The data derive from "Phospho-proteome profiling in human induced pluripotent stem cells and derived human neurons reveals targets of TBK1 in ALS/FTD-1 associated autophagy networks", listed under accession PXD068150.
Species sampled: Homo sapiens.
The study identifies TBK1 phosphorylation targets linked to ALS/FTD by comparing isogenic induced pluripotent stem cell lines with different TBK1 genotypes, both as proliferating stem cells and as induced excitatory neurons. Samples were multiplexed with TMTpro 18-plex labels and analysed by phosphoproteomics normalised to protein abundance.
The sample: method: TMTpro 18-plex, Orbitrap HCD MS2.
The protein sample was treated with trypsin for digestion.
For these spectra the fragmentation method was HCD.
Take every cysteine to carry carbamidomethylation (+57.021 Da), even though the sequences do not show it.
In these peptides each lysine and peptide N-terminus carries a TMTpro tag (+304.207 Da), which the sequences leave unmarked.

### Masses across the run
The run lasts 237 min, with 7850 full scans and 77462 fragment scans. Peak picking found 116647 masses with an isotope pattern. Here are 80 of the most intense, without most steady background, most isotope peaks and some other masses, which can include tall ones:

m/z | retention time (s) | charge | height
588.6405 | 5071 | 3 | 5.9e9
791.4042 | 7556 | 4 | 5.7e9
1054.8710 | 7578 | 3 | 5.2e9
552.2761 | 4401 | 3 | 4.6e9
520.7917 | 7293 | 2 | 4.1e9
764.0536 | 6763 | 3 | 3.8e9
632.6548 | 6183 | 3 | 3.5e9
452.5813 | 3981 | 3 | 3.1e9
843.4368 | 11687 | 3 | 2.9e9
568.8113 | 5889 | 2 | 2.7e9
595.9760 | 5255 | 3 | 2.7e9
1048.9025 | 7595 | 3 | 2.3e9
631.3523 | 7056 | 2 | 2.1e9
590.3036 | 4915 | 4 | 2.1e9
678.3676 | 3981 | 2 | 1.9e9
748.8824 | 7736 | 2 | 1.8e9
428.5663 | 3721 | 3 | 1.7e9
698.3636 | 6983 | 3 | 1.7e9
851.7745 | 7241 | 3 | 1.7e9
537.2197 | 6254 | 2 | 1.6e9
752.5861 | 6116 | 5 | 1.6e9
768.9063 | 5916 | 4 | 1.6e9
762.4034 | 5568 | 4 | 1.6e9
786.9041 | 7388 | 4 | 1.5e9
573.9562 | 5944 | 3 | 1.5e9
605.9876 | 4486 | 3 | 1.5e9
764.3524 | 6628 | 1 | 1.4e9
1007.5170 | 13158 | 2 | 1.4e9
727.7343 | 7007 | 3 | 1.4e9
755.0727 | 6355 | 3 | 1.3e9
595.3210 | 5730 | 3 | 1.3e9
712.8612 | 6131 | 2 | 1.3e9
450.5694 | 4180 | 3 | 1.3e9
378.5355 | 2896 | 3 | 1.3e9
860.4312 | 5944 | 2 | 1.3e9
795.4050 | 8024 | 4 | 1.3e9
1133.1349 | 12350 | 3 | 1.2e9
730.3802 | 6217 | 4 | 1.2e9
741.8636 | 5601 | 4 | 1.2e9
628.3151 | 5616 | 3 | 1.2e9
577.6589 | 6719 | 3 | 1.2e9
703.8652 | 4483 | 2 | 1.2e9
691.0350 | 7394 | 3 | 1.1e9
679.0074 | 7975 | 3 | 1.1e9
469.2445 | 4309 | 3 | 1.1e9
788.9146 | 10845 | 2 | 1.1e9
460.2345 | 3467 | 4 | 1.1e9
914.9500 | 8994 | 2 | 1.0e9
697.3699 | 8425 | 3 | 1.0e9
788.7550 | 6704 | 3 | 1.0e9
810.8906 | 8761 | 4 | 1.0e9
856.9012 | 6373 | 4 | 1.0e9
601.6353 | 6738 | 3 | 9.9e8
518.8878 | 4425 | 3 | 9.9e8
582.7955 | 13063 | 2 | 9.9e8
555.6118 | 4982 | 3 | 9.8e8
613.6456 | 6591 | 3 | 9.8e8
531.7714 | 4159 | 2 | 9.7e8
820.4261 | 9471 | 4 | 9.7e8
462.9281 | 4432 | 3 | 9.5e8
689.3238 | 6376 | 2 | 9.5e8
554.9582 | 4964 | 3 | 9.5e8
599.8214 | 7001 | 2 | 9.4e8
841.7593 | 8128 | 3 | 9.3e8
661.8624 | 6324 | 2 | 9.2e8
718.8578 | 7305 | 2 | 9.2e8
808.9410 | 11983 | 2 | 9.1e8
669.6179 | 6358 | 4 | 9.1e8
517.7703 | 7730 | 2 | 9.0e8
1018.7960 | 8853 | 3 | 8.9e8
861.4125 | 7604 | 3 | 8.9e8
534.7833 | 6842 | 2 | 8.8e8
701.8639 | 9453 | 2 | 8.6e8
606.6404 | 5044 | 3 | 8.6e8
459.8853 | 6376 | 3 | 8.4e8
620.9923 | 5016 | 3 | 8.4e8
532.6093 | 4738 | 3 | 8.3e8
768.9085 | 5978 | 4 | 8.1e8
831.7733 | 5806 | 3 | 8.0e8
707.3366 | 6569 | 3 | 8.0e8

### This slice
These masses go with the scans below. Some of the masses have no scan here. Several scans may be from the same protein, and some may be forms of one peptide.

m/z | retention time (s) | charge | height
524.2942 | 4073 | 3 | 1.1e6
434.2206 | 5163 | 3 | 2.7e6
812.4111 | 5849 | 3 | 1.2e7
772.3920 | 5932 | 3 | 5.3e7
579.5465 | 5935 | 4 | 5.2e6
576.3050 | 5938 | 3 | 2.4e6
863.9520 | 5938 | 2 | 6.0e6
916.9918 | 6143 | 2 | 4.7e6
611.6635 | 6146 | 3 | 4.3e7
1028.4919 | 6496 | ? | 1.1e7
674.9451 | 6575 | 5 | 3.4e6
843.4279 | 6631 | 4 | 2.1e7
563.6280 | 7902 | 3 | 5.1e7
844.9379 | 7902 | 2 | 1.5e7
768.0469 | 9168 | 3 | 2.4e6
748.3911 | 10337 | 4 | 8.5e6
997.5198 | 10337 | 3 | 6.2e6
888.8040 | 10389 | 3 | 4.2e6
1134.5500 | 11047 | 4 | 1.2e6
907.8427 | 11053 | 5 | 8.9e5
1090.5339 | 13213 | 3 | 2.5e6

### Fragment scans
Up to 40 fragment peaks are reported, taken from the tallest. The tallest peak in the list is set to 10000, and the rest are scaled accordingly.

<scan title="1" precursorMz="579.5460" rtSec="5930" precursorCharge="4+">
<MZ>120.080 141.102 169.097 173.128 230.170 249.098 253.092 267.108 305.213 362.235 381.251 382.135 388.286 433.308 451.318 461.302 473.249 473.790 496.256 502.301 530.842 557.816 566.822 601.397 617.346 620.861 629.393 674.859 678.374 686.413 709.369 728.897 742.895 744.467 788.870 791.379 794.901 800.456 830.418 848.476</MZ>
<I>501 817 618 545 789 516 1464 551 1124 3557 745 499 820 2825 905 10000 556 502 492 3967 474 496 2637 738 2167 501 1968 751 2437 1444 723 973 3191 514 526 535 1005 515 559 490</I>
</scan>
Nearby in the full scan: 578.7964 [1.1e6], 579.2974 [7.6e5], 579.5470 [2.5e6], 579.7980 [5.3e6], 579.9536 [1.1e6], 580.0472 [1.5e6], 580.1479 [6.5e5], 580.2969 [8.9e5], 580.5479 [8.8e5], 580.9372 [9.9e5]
Suggested sequence: GVPAGNS[Phospho]DTEGGQPGRK
Conf.: 0.98
Could also be: -
Labelled peaks: y1 = 451.32 | y4++ = 381.25 | y6++ = 473.79 | y7++ = 502.30 | y8++ = 566.82 | y9++ = 617.35 | y10++ = 674.86 | b1 = 362.24 | b2 = 461.30 | b4 = 629.39 | b5 = 686.41 | b6 = 800.46 | y4-NH3 = 744.47 | y8-H2O++ = 557.82 | y11-H3PO4++ = 709.37 | y13-H3PO4++ = 794.90 | y14-H3PO4++ = 830.42 | a2 = 433.31 | a4 = 601.40 | int(PA-CO) = 141.10 | int(PA) = 169.10 | whole tag = 305.21

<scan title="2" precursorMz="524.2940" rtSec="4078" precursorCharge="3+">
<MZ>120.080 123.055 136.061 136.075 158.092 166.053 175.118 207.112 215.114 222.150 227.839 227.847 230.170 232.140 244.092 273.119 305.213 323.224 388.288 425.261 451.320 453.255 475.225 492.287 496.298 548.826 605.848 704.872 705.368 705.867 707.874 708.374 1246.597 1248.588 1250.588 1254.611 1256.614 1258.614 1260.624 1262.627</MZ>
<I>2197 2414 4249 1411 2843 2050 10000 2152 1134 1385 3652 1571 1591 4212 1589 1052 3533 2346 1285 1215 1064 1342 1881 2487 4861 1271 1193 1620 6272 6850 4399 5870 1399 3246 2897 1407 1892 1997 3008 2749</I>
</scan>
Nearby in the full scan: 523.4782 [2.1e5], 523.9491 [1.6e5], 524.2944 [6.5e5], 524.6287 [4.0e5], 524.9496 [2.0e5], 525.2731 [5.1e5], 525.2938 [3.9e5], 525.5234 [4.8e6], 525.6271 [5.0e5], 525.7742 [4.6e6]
Suggested sequence: EKTENEGR
Conf.: 0.99
Could also be: -
Labelled peaks: y1 = 175.12 | y2 = 232.14 | y4 = 475.23 | b4++ = 548.83 | b5++ = 605.85 | y1-NH3 = 158.09 | y2-NH3 = 215.11 | whole tag = 305.21

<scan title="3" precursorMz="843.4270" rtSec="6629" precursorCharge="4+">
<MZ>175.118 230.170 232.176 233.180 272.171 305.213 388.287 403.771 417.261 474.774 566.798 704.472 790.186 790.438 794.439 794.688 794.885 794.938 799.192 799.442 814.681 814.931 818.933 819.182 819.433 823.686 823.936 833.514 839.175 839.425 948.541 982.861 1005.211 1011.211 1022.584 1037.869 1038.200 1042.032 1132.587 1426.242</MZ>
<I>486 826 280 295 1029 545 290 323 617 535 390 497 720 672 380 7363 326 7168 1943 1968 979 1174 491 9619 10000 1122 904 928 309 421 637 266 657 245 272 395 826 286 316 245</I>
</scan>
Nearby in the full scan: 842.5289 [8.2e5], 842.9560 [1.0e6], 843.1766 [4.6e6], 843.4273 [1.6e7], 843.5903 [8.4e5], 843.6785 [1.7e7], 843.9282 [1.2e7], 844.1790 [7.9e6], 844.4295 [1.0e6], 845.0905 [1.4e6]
Suggested sequence: KS[Phospho]SSISEEKGDS[Phospho]DDEKPR
Conf.: 0.65
Could also be: KSS[Phospho]SISEEKGDS[Phospho]DDEKPR [0.10]; KSSS[Phospho]ISEEKGDS[Phospho]DDEKPR [0.10]; KSSSIS[Phospho]EEKGDS[Phospho]DDEKPR [0.05]; another sequence or form [0.10]
Labelled peaks (top candidate): y1 = 175.12 | y2 = 272.17 | y3 = 704.47 | y4 = 833.51 | y4++ = 417.26 | y5 = 948.54 | y5++ = 474.77 | y7-H3PO4 = 1132.59 | y7-H3PO4++ = 566.80 | b2-H3PO4++ = 403.77 | precursor-H3PO4++++ = 818.93 | precursor-NH3++++ = 839.18 | whole tag = 305.21 | precursor-NH3++++ iso1 = 839.43

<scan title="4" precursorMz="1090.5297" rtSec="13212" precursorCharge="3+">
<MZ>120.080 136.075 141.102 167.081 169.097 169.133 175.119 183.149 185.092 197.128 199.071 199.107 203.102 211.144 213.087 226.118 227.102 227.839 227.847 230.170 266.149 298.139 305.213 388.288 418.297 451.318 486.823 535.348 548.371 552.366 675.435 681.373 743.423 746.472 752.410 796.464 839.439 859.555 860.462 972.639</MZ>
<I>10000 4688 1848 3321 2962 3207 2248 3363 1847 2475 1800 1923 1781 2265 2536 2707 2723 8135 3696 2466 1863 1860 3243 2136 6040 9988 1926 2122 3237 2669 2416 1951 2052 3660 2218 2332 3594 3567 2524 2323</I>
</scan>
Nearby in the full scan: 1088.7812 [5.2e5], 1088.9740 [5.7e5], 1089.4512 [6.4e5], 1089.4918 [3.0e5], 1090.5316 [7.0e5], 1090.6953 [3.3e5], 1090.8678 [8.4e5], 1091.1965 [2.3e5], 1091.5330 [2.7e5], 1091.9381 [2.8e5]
Suggested sequence: ASLVALPEQT[Phospho]AS[Phospho]EEET[Phospho]PPPLLTK
Conf.: 0.70
Could also be: another sequence or form [0.30]
Labelled peaks: y1 = 451.32 | y2 = 552.37 | y6 = 972.64 | y6++ = 486.82 | y7++ = 535.35 | b4 = 675.44 | b5 = 746.47 | b6 = 859.56 | y9-H2O++ = 681.37 | a3 = 548.37 | whole tag = 305.21

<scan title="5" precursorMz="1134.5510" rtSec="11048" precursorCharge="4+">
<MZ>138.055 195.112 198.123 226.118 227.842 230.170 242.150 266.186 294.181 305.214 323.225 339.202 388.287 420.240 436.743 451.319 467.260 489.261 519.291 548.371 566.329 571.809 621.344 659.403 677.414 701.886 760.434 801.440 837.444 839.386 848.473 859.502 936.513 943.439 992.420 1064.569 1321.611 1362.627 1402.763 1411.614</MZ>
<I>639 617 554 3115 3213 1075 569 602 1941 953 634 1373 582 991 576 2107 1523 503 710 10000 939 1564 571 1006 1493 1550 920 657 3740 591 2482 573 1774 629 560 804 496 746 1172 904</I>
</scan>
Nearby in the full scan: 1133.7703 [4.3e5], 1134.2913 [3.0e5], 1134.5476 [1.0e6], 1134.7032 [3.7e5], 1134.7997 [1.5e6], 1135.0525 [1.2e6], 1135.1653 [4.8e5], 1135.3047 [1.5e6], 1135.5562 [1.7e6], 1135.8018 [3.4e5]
Suggested sequence: DS[Phospho]S[Phospho]TSYTETKDPSSGQEVATPPVPQLQVCEPK
Conf.: 0.15
Could also be: DS[Phospho]STS[Phospho]YTETKDPSSGQEVATPPVPQLQVCEPK [0.15]; DS[Phospho]ST[Phospho]SYTETKDPSSGQEVATPPVPQLQVCEPK [0.10]; DS[Phospho]STSYTET[Phospho]KDPSSGQEVATPPVPQLQVCEPK [0.05]; another sequence or form [0.55]
Labelled peaks (top candidate): y1 = 451.32 | y2 = 548.37 | y3 = 677.41 | y4 = 837.44 | y5 = 936.51 | y6 = 1064.57 | y9 = 1402.76 | y9++ = 701.89 | y12++ = 848.47 | b1 = 420.24 | b11++ = 992.42 | y3-H2O = 659.40 | b2-H3PO4 = 489.26 | b11-H3PO4++ = 943.44 | b20-H2O++ = 1411.61 | int(PP) = 195.11 | int(PQ-CO) = 198.12 | int(PQ) = 226.12 | int(QL) = 242.15 | int(PPV) = 294.18 | int(PQL) = 339.20 | int(PQLQ) = 467.26 | int(PPVPQ) = 519.29 | int(PQLQV) = 566.33 | whole tag = 305.21

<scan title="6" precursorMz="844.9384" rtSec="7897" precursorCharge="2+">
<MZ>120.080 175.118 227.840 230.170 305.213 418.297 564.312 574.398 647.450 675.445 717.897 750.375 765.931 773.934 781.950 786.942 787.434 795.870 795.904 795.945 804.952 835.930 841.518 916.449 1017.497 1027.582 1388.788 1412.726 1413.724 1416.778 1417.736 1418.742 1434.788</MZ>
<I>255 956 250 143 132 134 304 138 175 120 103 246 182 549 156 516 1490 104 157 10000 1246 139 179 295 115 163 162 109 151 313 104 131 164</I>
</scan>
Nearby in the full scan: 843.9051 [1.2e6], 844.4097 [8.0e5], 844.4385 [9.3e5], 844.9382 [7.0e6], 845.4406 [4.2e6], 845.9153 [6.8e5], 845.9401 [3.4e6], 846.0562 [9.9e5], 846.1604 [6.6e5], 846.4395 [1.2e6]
Suggested sequence: IRTPS[Phospho]GEFLER
Conf.: 0.95
Could also be: -
Labelled peaks: y1 = 175.12 | y4 = 564.31 | y6 = 750.38 | b1 = 418.30 | b2 = 574.40 | b3 = 675.45 | y8-H3PO4 = 916.45 | y9-H3PO4 = 1017.50 | b5-H3PO4 = 841.52 | b7-H3PO4 = 1027.58 | b10-H3PO4 = 1416.78 | a3 = 647.45 | precursor-H3PO4++ = 795.95 | precursor-H2O++ = 835.93 | imm(F) = 120.08 | whole tag = 305.21

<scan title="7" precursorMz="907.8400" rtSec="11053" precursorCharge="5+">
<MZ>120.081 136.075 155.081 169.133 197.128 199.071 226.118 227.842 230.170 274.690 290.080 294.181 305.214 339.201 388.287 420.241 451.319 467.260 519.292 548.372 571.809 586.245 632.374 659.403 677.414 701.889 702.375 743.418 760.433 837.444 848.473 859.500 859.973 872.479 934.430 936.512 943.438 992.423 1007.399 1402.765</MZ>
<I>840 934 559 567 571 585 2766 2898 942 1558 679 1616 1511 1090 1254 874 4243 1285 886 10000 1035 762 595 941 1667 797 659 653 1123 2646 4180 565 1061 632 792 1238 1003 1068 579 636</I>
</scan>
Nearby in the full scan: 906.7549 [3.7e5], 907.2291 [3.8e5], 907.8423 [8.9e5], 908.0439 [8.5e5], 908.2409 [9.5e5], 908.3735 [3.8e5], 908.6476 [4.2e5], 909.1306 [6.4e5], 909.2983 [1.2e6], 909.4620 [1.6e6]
Suggested sequence: DSS[Phospho]TS[Phospho]YTETKDPSSGQEVATPPVPQLQVCEPK
Conf.: 0.15
Could also be: DS[Phospho]STS[Phospho]YTETKDPSSGQEVATPPVPQLQVCEPK [0.15]; DS[Phospho]S[Phospho]TSYTETKDPSSGQEVATPPVPQLQVCEPK [0.15]; DS[Phospho]ST[Phospho]SYTETKDPSSGQEVATPPVPQLQVCEPK [0.05]; another sequence or form [0.50]
Labelled peaks (top candidate): y1 = 451.32 | y2 = 548.37 | y2++ = 274.69 | y3 = 677.41 | y4 = 837.44 | y5 = 936.51 | y9 = 1402.77 | y9++ = 701.89 | y12++ = 848.47 | b1 = 420.24 | b11++ = 992.42 | y3-H2O = 659.40 | b6-H3PO4 = 1007.40 | b11-H3PO4++ = 943.44 | int(PV-CO) = 169.13 | int(PV) = 197.13 | int(PQ) = 226.12 | int(CE) = 290.08 | int(PPV) = 294.18 | int(PQL) = 339.20 | int(PQLQ) = 467.26 | int(PPVPQ) = 519.29 | int(PSSGQE) = 586.25 | int(PPVPQL) = 632.37 | imm(Y) = 136.08 | whole tag = 305.21

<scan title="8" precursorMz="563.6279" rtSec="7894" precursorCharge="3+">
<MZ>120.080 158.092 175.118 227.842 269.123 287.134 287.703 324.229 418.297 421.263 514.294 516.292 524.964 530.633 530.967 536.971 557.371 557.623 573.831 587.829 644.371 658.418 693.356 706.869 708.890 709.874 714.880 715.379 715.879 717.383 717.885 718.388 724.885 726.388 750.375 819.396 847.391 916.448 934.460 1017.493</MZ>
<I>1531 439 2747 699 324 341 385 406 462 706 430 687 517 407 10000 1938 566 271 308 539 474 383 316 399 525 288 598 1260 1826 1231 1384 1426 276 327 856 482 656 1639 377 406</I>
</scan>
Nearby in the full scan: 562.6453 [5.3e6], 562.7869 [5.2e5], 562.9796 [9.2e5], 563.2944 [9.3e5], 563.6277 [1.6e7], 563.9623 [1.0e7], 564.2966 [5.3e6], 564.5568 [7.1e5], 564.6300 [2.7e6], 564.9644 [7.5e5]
The same neutral mass as scan 6, in a different charge state and at about the same time. Recurring here: scan 6's b1, y1 and y6.
Suggested sequence: IRTPS[Phospho]GEFLER
Conf.: 0.90
Could also be: IRT[Phospho]PSGEFLER [0.10]
Labelled peaks (top candidate): y1 = 175.12 | y5 = 693.36 | y6 = 750.38 | b1 = 418.30 | b2++ = 287.70 | y1-NH3 = 158.09 | y2-NH3 = 287.13 | y7-H3PO4 = 819.40 | y8-H3PO4 = 916.45 | y9-H3PO4 = 1017.49 | b2-NH3 = 557.37 | b3-NH3 = 658.42 | b5-H3PO4++ = 421.26 | b7-H3PO4++ = 514.29 | b8-H3PO4++ = 587.83 | b9-H3PO4++ = 644.37 | b10-H3PO4++ = 708.89 | precursor-H3PO4+++ = 530.97 | precursor-H2O+++ = 557.62 | imm(F) = 120.08

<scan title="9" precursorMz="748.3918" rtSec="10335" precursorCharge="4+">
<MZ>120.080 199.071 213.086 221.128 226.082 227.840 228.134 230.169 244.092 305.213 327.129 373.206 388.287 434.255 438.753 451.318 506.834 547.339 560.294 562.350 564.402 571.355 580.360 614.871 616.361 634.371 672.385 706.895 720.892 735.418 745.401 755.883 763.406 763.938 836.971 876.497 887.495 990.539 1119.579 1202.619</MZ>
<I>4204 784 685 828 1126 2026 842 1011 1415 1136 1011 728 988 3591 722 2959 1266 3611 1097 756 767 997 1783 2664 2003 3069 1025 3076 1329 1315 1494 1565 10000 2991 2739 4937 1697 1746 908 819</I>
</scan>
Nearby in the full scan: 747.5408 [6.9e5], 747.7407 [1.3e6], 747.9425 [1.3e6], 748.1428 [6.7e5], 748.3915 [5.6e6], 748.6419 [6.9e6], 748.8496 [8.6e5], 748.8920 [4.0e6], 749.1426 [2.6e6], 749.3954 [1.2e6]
Suggested sequence: EISELNETFLS[Phospho]DSEKEK
Conf.: 0.98
Could also be: -
Labelled peaks: y1 = 451.32 | y2 = 580.36 | y3++ = 506.83 | y4++ = 571.36 | y5++ = 614.87 | y6++ = 672.39 | y7++ = 755.88 | b1 = 434.26 | b2 = 547.34 | b3 = 634.37 | b4 = 763.41 | b5 = 876.50 | b6 = 990.54 | b7 = 1119.58 | y2-H2O = 562.35 | y7-H3PO4++ = 706.90 | y9-H3PO4++ = 836.97 | y10-H3PO4++ = 887.50 | b3-H2O = 616.36 | b4-H2O = 745.40 | b8-H2O = 1202.62 | a4 = 735.42 | int(NE-H2O) = 226.08 | int(LN) = 228.13 | int(NE) = 244.09 | imm(F) = 120.08 | whole tag = 305.21

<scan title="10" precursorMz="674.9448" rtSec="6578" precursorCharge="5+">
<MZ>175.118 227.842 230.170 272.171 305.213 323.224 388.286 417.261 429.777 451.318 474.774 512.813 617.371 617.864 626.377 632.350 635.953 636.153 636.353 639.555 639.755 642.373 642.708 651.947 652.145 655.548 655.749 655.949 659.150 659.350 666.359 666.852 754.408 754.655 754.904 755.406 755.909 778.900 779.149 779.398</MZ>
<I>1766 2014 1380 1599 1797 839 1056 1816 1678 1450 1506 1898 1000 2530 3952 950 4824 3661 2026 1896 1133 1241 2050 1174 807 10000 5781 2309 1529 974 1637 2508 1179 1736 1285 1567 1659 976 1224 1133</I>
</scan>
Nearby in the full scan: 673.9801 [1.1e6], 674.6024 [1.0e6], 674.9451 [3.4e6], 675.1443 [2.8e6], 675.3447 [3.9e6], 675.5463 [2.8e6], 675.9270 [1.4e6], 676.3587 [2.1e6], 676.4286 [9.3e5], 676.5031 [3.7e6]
Suggested sequence: KSS[Phospho]SISEEKGDS[Phospho]DDEKPR
Conf.: 0.10
Could also be: KS[Phospho]SSISEEKGDS[Phospho]DDEKPR [0.10]; KSSS[Phospho]ISEEKGDS[Phospho]DDEKPR [0.10]; KSSSIS[Phospho]EEKGDS[Phospho]DDEKPR [0.05]; another sequence or form [0.65]
Labelled peaks (top candidate): y1 = 175.12 | y2 = 272.17 | y4++ = 417.26 | y5++ = 474.77 | whole tag = 305.21

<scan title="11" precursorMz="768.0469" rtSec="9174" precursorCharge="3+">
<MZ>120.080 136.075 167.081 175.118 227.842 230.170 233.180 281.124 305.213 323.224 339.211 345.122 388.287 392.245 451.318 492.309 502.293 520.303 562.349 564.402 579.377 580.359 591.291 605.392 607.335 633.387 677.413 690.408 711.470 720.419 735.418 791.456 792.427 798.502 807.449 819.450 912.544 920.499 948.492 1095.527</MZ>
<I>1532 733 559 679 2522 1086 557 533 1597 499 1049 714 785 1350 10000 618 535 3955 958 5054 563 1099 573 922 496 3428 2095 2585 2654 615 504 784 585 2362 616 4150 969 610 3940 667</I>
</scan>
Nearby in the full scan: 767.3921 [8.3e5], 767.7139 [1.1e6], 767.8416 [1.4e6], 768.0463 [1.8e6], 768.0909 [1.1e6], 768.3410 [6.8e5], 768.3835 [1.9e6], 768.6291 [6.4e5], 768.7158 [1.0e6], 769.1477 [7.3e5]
Suggested sequence: SQIGEEM[Oxidation]S[Phospho]QNSFIK
Conf.: 0.99
Could also be: -
Labelled peaks: y1 = 451.32 | y2 = 564.40 | y3 = 711.47 | y4 = 798.50 | y5 = 912.54 | b1 = 392.25 | b2 = 520.30 | b3 = 633.39 | b4 = 690.41 | b5 = 819.45 | b6 = 948.49 | b7 = 1095.53 | b2-H2O = 502.29 | a2 = 492.31 | a3 = 605.39 | a5 = 791.46 | a6 = 920.50 | imm(F) = 120.08 | whole tag = 305.21

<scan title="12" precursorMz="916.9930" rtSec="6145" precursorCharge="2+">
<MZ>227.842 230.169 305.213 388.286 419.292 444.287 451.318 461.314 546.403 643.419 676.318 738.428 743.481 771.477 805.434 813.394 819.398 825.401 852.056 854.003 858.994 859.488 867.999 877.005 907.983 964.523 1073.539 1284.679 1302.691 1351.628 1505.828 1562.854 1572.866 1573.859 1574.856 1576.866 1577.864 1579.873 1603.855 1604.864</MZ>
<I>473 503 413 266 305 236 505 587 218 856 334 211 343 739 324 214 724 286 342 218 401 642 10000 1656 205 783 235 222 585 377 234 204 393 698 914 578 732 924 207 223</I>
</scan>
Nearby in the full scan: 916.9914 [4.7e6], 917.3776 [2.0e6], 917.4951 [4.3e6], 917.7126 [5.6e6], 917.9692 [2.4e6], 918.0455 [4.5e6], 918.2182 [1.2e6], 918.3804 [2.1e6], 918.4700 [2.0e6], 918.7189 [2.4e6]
Suggested sequence: RLS[Phospho]QPESAEK
Conf.: 0.99
Could also be: -
Labelled peaks: y1 = 451.32 | y4 = 738.43 | y6 = 964.52 | b1 = 461.31 | b3-H3PO4 = 643.42 | b4-H3PO4 = 771.48 | b9-H3PO4 = 1284.68 | a2 = 546.40 | precursor-H3PO4++ = 868.00 | precursor-H2O++ = 907.98 | whole tag = 305.21

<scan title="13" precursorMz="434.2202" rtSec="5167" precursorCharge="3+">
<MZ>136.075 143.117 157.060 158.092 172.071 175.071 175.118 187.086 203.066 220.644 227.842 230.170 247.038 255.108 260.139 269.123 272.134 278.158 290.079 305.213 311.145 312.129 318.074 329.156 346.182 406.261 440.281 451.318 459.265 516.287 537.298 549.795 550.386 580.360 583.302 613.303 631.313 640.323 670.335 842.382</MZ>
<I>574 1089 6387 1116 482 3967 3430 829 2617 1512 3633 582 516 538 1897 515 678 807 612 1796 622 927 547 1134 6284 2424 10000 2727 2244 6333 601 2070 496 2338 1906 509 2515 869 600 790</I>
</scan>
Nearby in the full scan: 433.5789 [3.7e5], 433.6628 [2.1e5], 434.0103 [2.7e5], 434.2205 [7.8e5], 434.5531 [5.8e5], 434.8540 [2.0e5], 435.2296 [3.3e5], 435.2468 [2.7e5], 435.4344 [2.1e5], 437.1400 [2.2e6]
Suggested sequence: SDYDGIGNR
Conf.: 0.98
Could also be: -
Labelled peaks: y1 = 175.12 | y3 = 346.18 | y4 = 459.27 | y5 = 516.29 | y6 = 631.31 | b3 = 670.34 | b5 = 842.38 | y1-NH3 = 158.09 | y2-NH3 = 272.13 | y3-NH3 = 329.16 | y6-H2O = 613.30 | imm(Y) = 136.08 | whole tag = 305.21

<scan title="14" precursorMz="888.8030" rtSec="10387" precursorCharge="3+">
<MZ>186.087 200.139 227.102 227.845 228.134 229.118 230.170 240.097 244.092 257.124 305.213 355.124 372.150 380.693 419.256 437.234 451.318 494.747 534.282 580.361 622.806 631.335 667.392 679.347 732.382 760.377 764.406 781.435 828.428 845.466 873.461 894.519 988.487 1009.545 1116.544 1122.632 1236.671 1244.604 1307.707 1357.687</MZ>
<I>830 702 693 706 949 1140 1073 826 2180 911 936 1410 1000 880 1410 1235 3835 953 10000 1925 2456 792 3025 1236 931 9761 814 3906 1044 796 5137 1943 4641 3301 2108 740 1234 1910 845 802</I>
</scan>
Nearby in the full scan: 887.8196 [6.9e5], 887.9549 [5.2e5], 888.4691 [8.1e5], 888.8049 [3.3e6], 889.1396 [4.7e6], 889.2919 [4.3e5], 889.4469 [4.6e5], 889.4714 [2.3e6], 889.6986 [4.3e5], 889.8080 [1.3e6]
Suggested sequence: NDPELDQQLANLDLNSEK
Conf.: 0.99
Could also be: -
Labelled peaks: y1 = 451.32 | y2 = 580.36 | y3 = 667.39 | y4 = 781.44 | y5 = 894.52 | y6 = 1009.55 | y7 = 1122.63 | y8 = 1236.67 | y9 = 1307.71 | b1 = 419.26 | b2 = 534.28 | b3 = 631.34 | b4 = 760.38 | b5 = 873.46 | b6 = 988.49 | b7 = 1116.54 | b8 = 1244.60 | b9 = 1357.69 | y4-NH3 = 764.41 | a4 = 732.38 | a5 = 845.47 | int(AN) = 186.09 | int(NL-CO) = 200.14 | int(PE) = 227.10 | int(NL) = 228.13 | int(LD) = 229.12 | int(DQ) = 244.09 | int(QQ) = 257.12 | int(DQQ) = 372.15 | whole tag = 305.21

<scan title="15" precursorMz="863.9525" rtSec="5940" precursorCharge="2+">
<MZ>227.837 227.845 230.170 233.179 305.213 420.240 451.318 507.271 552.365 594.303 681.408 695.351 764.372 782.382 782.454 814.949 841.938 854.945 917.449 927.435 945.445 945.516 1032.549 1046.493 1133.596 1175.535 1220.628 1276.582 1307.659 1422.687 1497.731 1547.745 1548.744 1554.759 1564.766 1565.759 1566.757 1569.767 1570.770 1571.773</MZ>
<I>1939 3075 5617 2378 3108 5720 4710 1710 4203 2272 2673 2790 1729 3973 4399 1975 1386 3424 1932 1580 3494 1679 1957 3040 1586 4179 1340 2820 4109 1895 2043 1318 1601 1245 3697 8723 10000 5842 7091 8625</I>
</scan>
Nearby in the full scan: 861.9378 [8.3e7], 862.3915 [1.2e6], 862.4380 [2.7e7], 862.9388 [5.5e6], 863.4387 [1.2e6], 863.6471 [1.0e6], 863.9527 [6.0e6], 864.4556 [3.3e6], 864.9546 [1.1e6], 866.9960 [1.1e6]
Suggested sequence: DSSTSYTETK
Conf.: 0.99
Could also be: -
Labelled peaks: y1 = 451.32 | y2 = 552.37 | y3 = 681.41 | y4 = 782.45 | y5 = 945.52 | y6 = 1032.55 | y7 = 1133.60 | y8 = 1220.63 | y9 = 1307.66 | b1 = 420.24 | b2 = 507.27 | b3 = 594.30 | b4 = 695.35 | b5 = 782.38 | b6 = 945.45 | b7 = 1046.49 | b8 = 1175.54 | b9 = 1276.58 | b5-H2O = 764.37 | b6-H2O = 927.44 | a6 = 917.45 | precursor-H2O++ = 854.95 | whole tag = 305.21

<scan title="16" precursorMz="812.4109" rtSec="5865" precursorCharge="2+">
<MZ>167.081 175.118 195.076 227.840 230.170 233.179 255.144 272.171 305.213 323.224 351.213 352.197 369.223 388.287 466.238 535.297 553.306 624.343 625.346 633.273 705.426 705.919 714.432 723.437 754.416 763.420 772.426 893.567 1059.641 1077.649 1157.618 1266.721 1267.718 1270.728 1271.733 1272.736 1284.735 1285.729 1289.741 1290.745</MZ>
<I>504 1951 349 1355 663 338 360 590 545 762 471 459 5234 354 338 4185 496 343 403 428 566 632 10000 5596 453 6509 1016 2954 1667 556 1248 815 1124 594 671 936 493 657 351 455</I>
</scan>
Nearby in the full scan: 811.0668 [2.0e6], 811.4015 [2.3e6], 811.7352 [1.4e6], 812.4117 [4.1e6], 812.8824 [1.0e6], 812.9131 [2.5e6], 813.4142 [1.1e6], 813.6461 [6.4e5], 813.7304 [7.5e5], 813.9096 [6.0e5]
Suggested sequence: SKS[Phospho]PS[Phospho]PPR
Conf.: 0.95
Could also be: S[Phospho]KSPS[Phospho]PPR [0.05]
Labelled peaks (top candidate): y1 = 175.12 | y2 = 272.17 | y3 = 369.22 | y5 = 633.27 | y2-NH3 = 255.14 | y3-H2O = 351.21 | y3-NH3 = 352.20 | y5-H3PO4 = 535.30 | b3-H3PO4 = 893.57 | b5-H3PO4 = 1157.62 | precursor-H3PO4++ = 763.42 | whole tag = 305.21

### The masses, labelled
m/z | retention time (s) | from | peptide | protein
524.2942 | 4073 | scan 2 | EKTENEGR | DDX55
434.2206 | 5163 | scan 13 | SDYDGIGNR | DDX3Y
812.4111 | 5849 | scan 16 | SKS[Phospho]PS[Phospho]PPR (site uncertain) | ACIN1
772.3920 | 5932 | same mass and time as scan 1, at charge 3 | GVPAGNS[Phospho]DTEGGQPGRK | ACIN1
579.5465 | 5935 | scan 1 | GVPAGNS[Phospho]DTEGGQPGRK | ACIN1
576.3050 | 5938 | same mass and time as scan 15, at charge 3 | DSSTSYTETK | ACIN1
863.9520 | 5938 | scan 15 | DSSTSYTETK | ACIN1
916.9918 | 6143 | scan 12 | RLS[Phospho]QPESAEK | ACIN1
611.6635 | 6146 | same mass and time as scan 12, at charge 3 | RLS[Phospho]QPESAEK | ACIN1
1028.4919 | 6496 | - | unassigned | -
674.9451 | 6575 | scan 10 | KSS[Phospho]SISEEKGDS[Phospho]DDEKPR (only a guess) | ACIN1, if the peptide is right
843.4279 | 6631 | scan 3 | KS[Phospho]SSISEEKGDS[Phospho]DDEKPR (site uncertain) | ACIN1
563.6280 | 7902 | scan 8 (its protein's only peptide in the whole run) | IRTPS[Phospho]GEFLER (site uncertain) | FAF1 (rests on one peptide)
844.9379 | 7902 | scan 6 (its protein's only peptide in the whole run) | IRTPS[Phospho]GEFLER | FAF1 (rests on one peptide)
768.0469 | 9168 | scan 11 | SQIGEEM[Oxidation]S[Phospho]QNSFIK | ACIN1
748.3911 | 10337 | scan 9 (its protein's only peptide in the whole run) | EISELNETFLS[Phospho]DSEKEK | GCC2 (rests on one peptide)
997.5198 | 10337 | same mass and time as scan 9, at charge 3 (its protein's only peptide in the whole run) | EISELNETFLS[Phospho]DSEKEK | GCC2 (rests on one peptide)
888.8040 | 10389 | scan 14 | NDPELDQQLANLDLNSEK | DDX3Y
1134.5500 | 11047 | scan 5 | DS[Phospho]S[Phospho]TSYTETKDPSSGQEVATPPVPQLQVCEPK (only a guess) | ACIN1, if the peptide is right
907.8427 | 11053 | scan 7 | DSS[Phospho]TS[Phospho]YTETKDPSSGQEVATPPVPQLQVCEPK (only a guess) | ACIN1, if the peptide is right
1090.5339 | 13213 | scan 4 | ASLVALPEQT[Phospho]AS[Phospho]EEET[Phospho]PPPLLTK (uncertain) | ACIN1, if the peptide is right

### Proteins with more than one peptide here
- Scans 1, 3, 11, 12, 15 and 16: 6 peptides of Apoptotic chromatin condensation inducer in the nucleus (ACIN1, Q9UKV3). These scans cover residues 125-138, 205-222, 384-391, 663-672, 708-717 and 832-848 of its 1341 residues. Scans 4, 5, 7 and 10 may belong here too.
- Scans 13 and 14: 2 peptides of ATP-dependent RNA helicase DDX3Y (DDX3Y, O15523). These scans cover residues 8-25 and 101-109 of its 660 residues.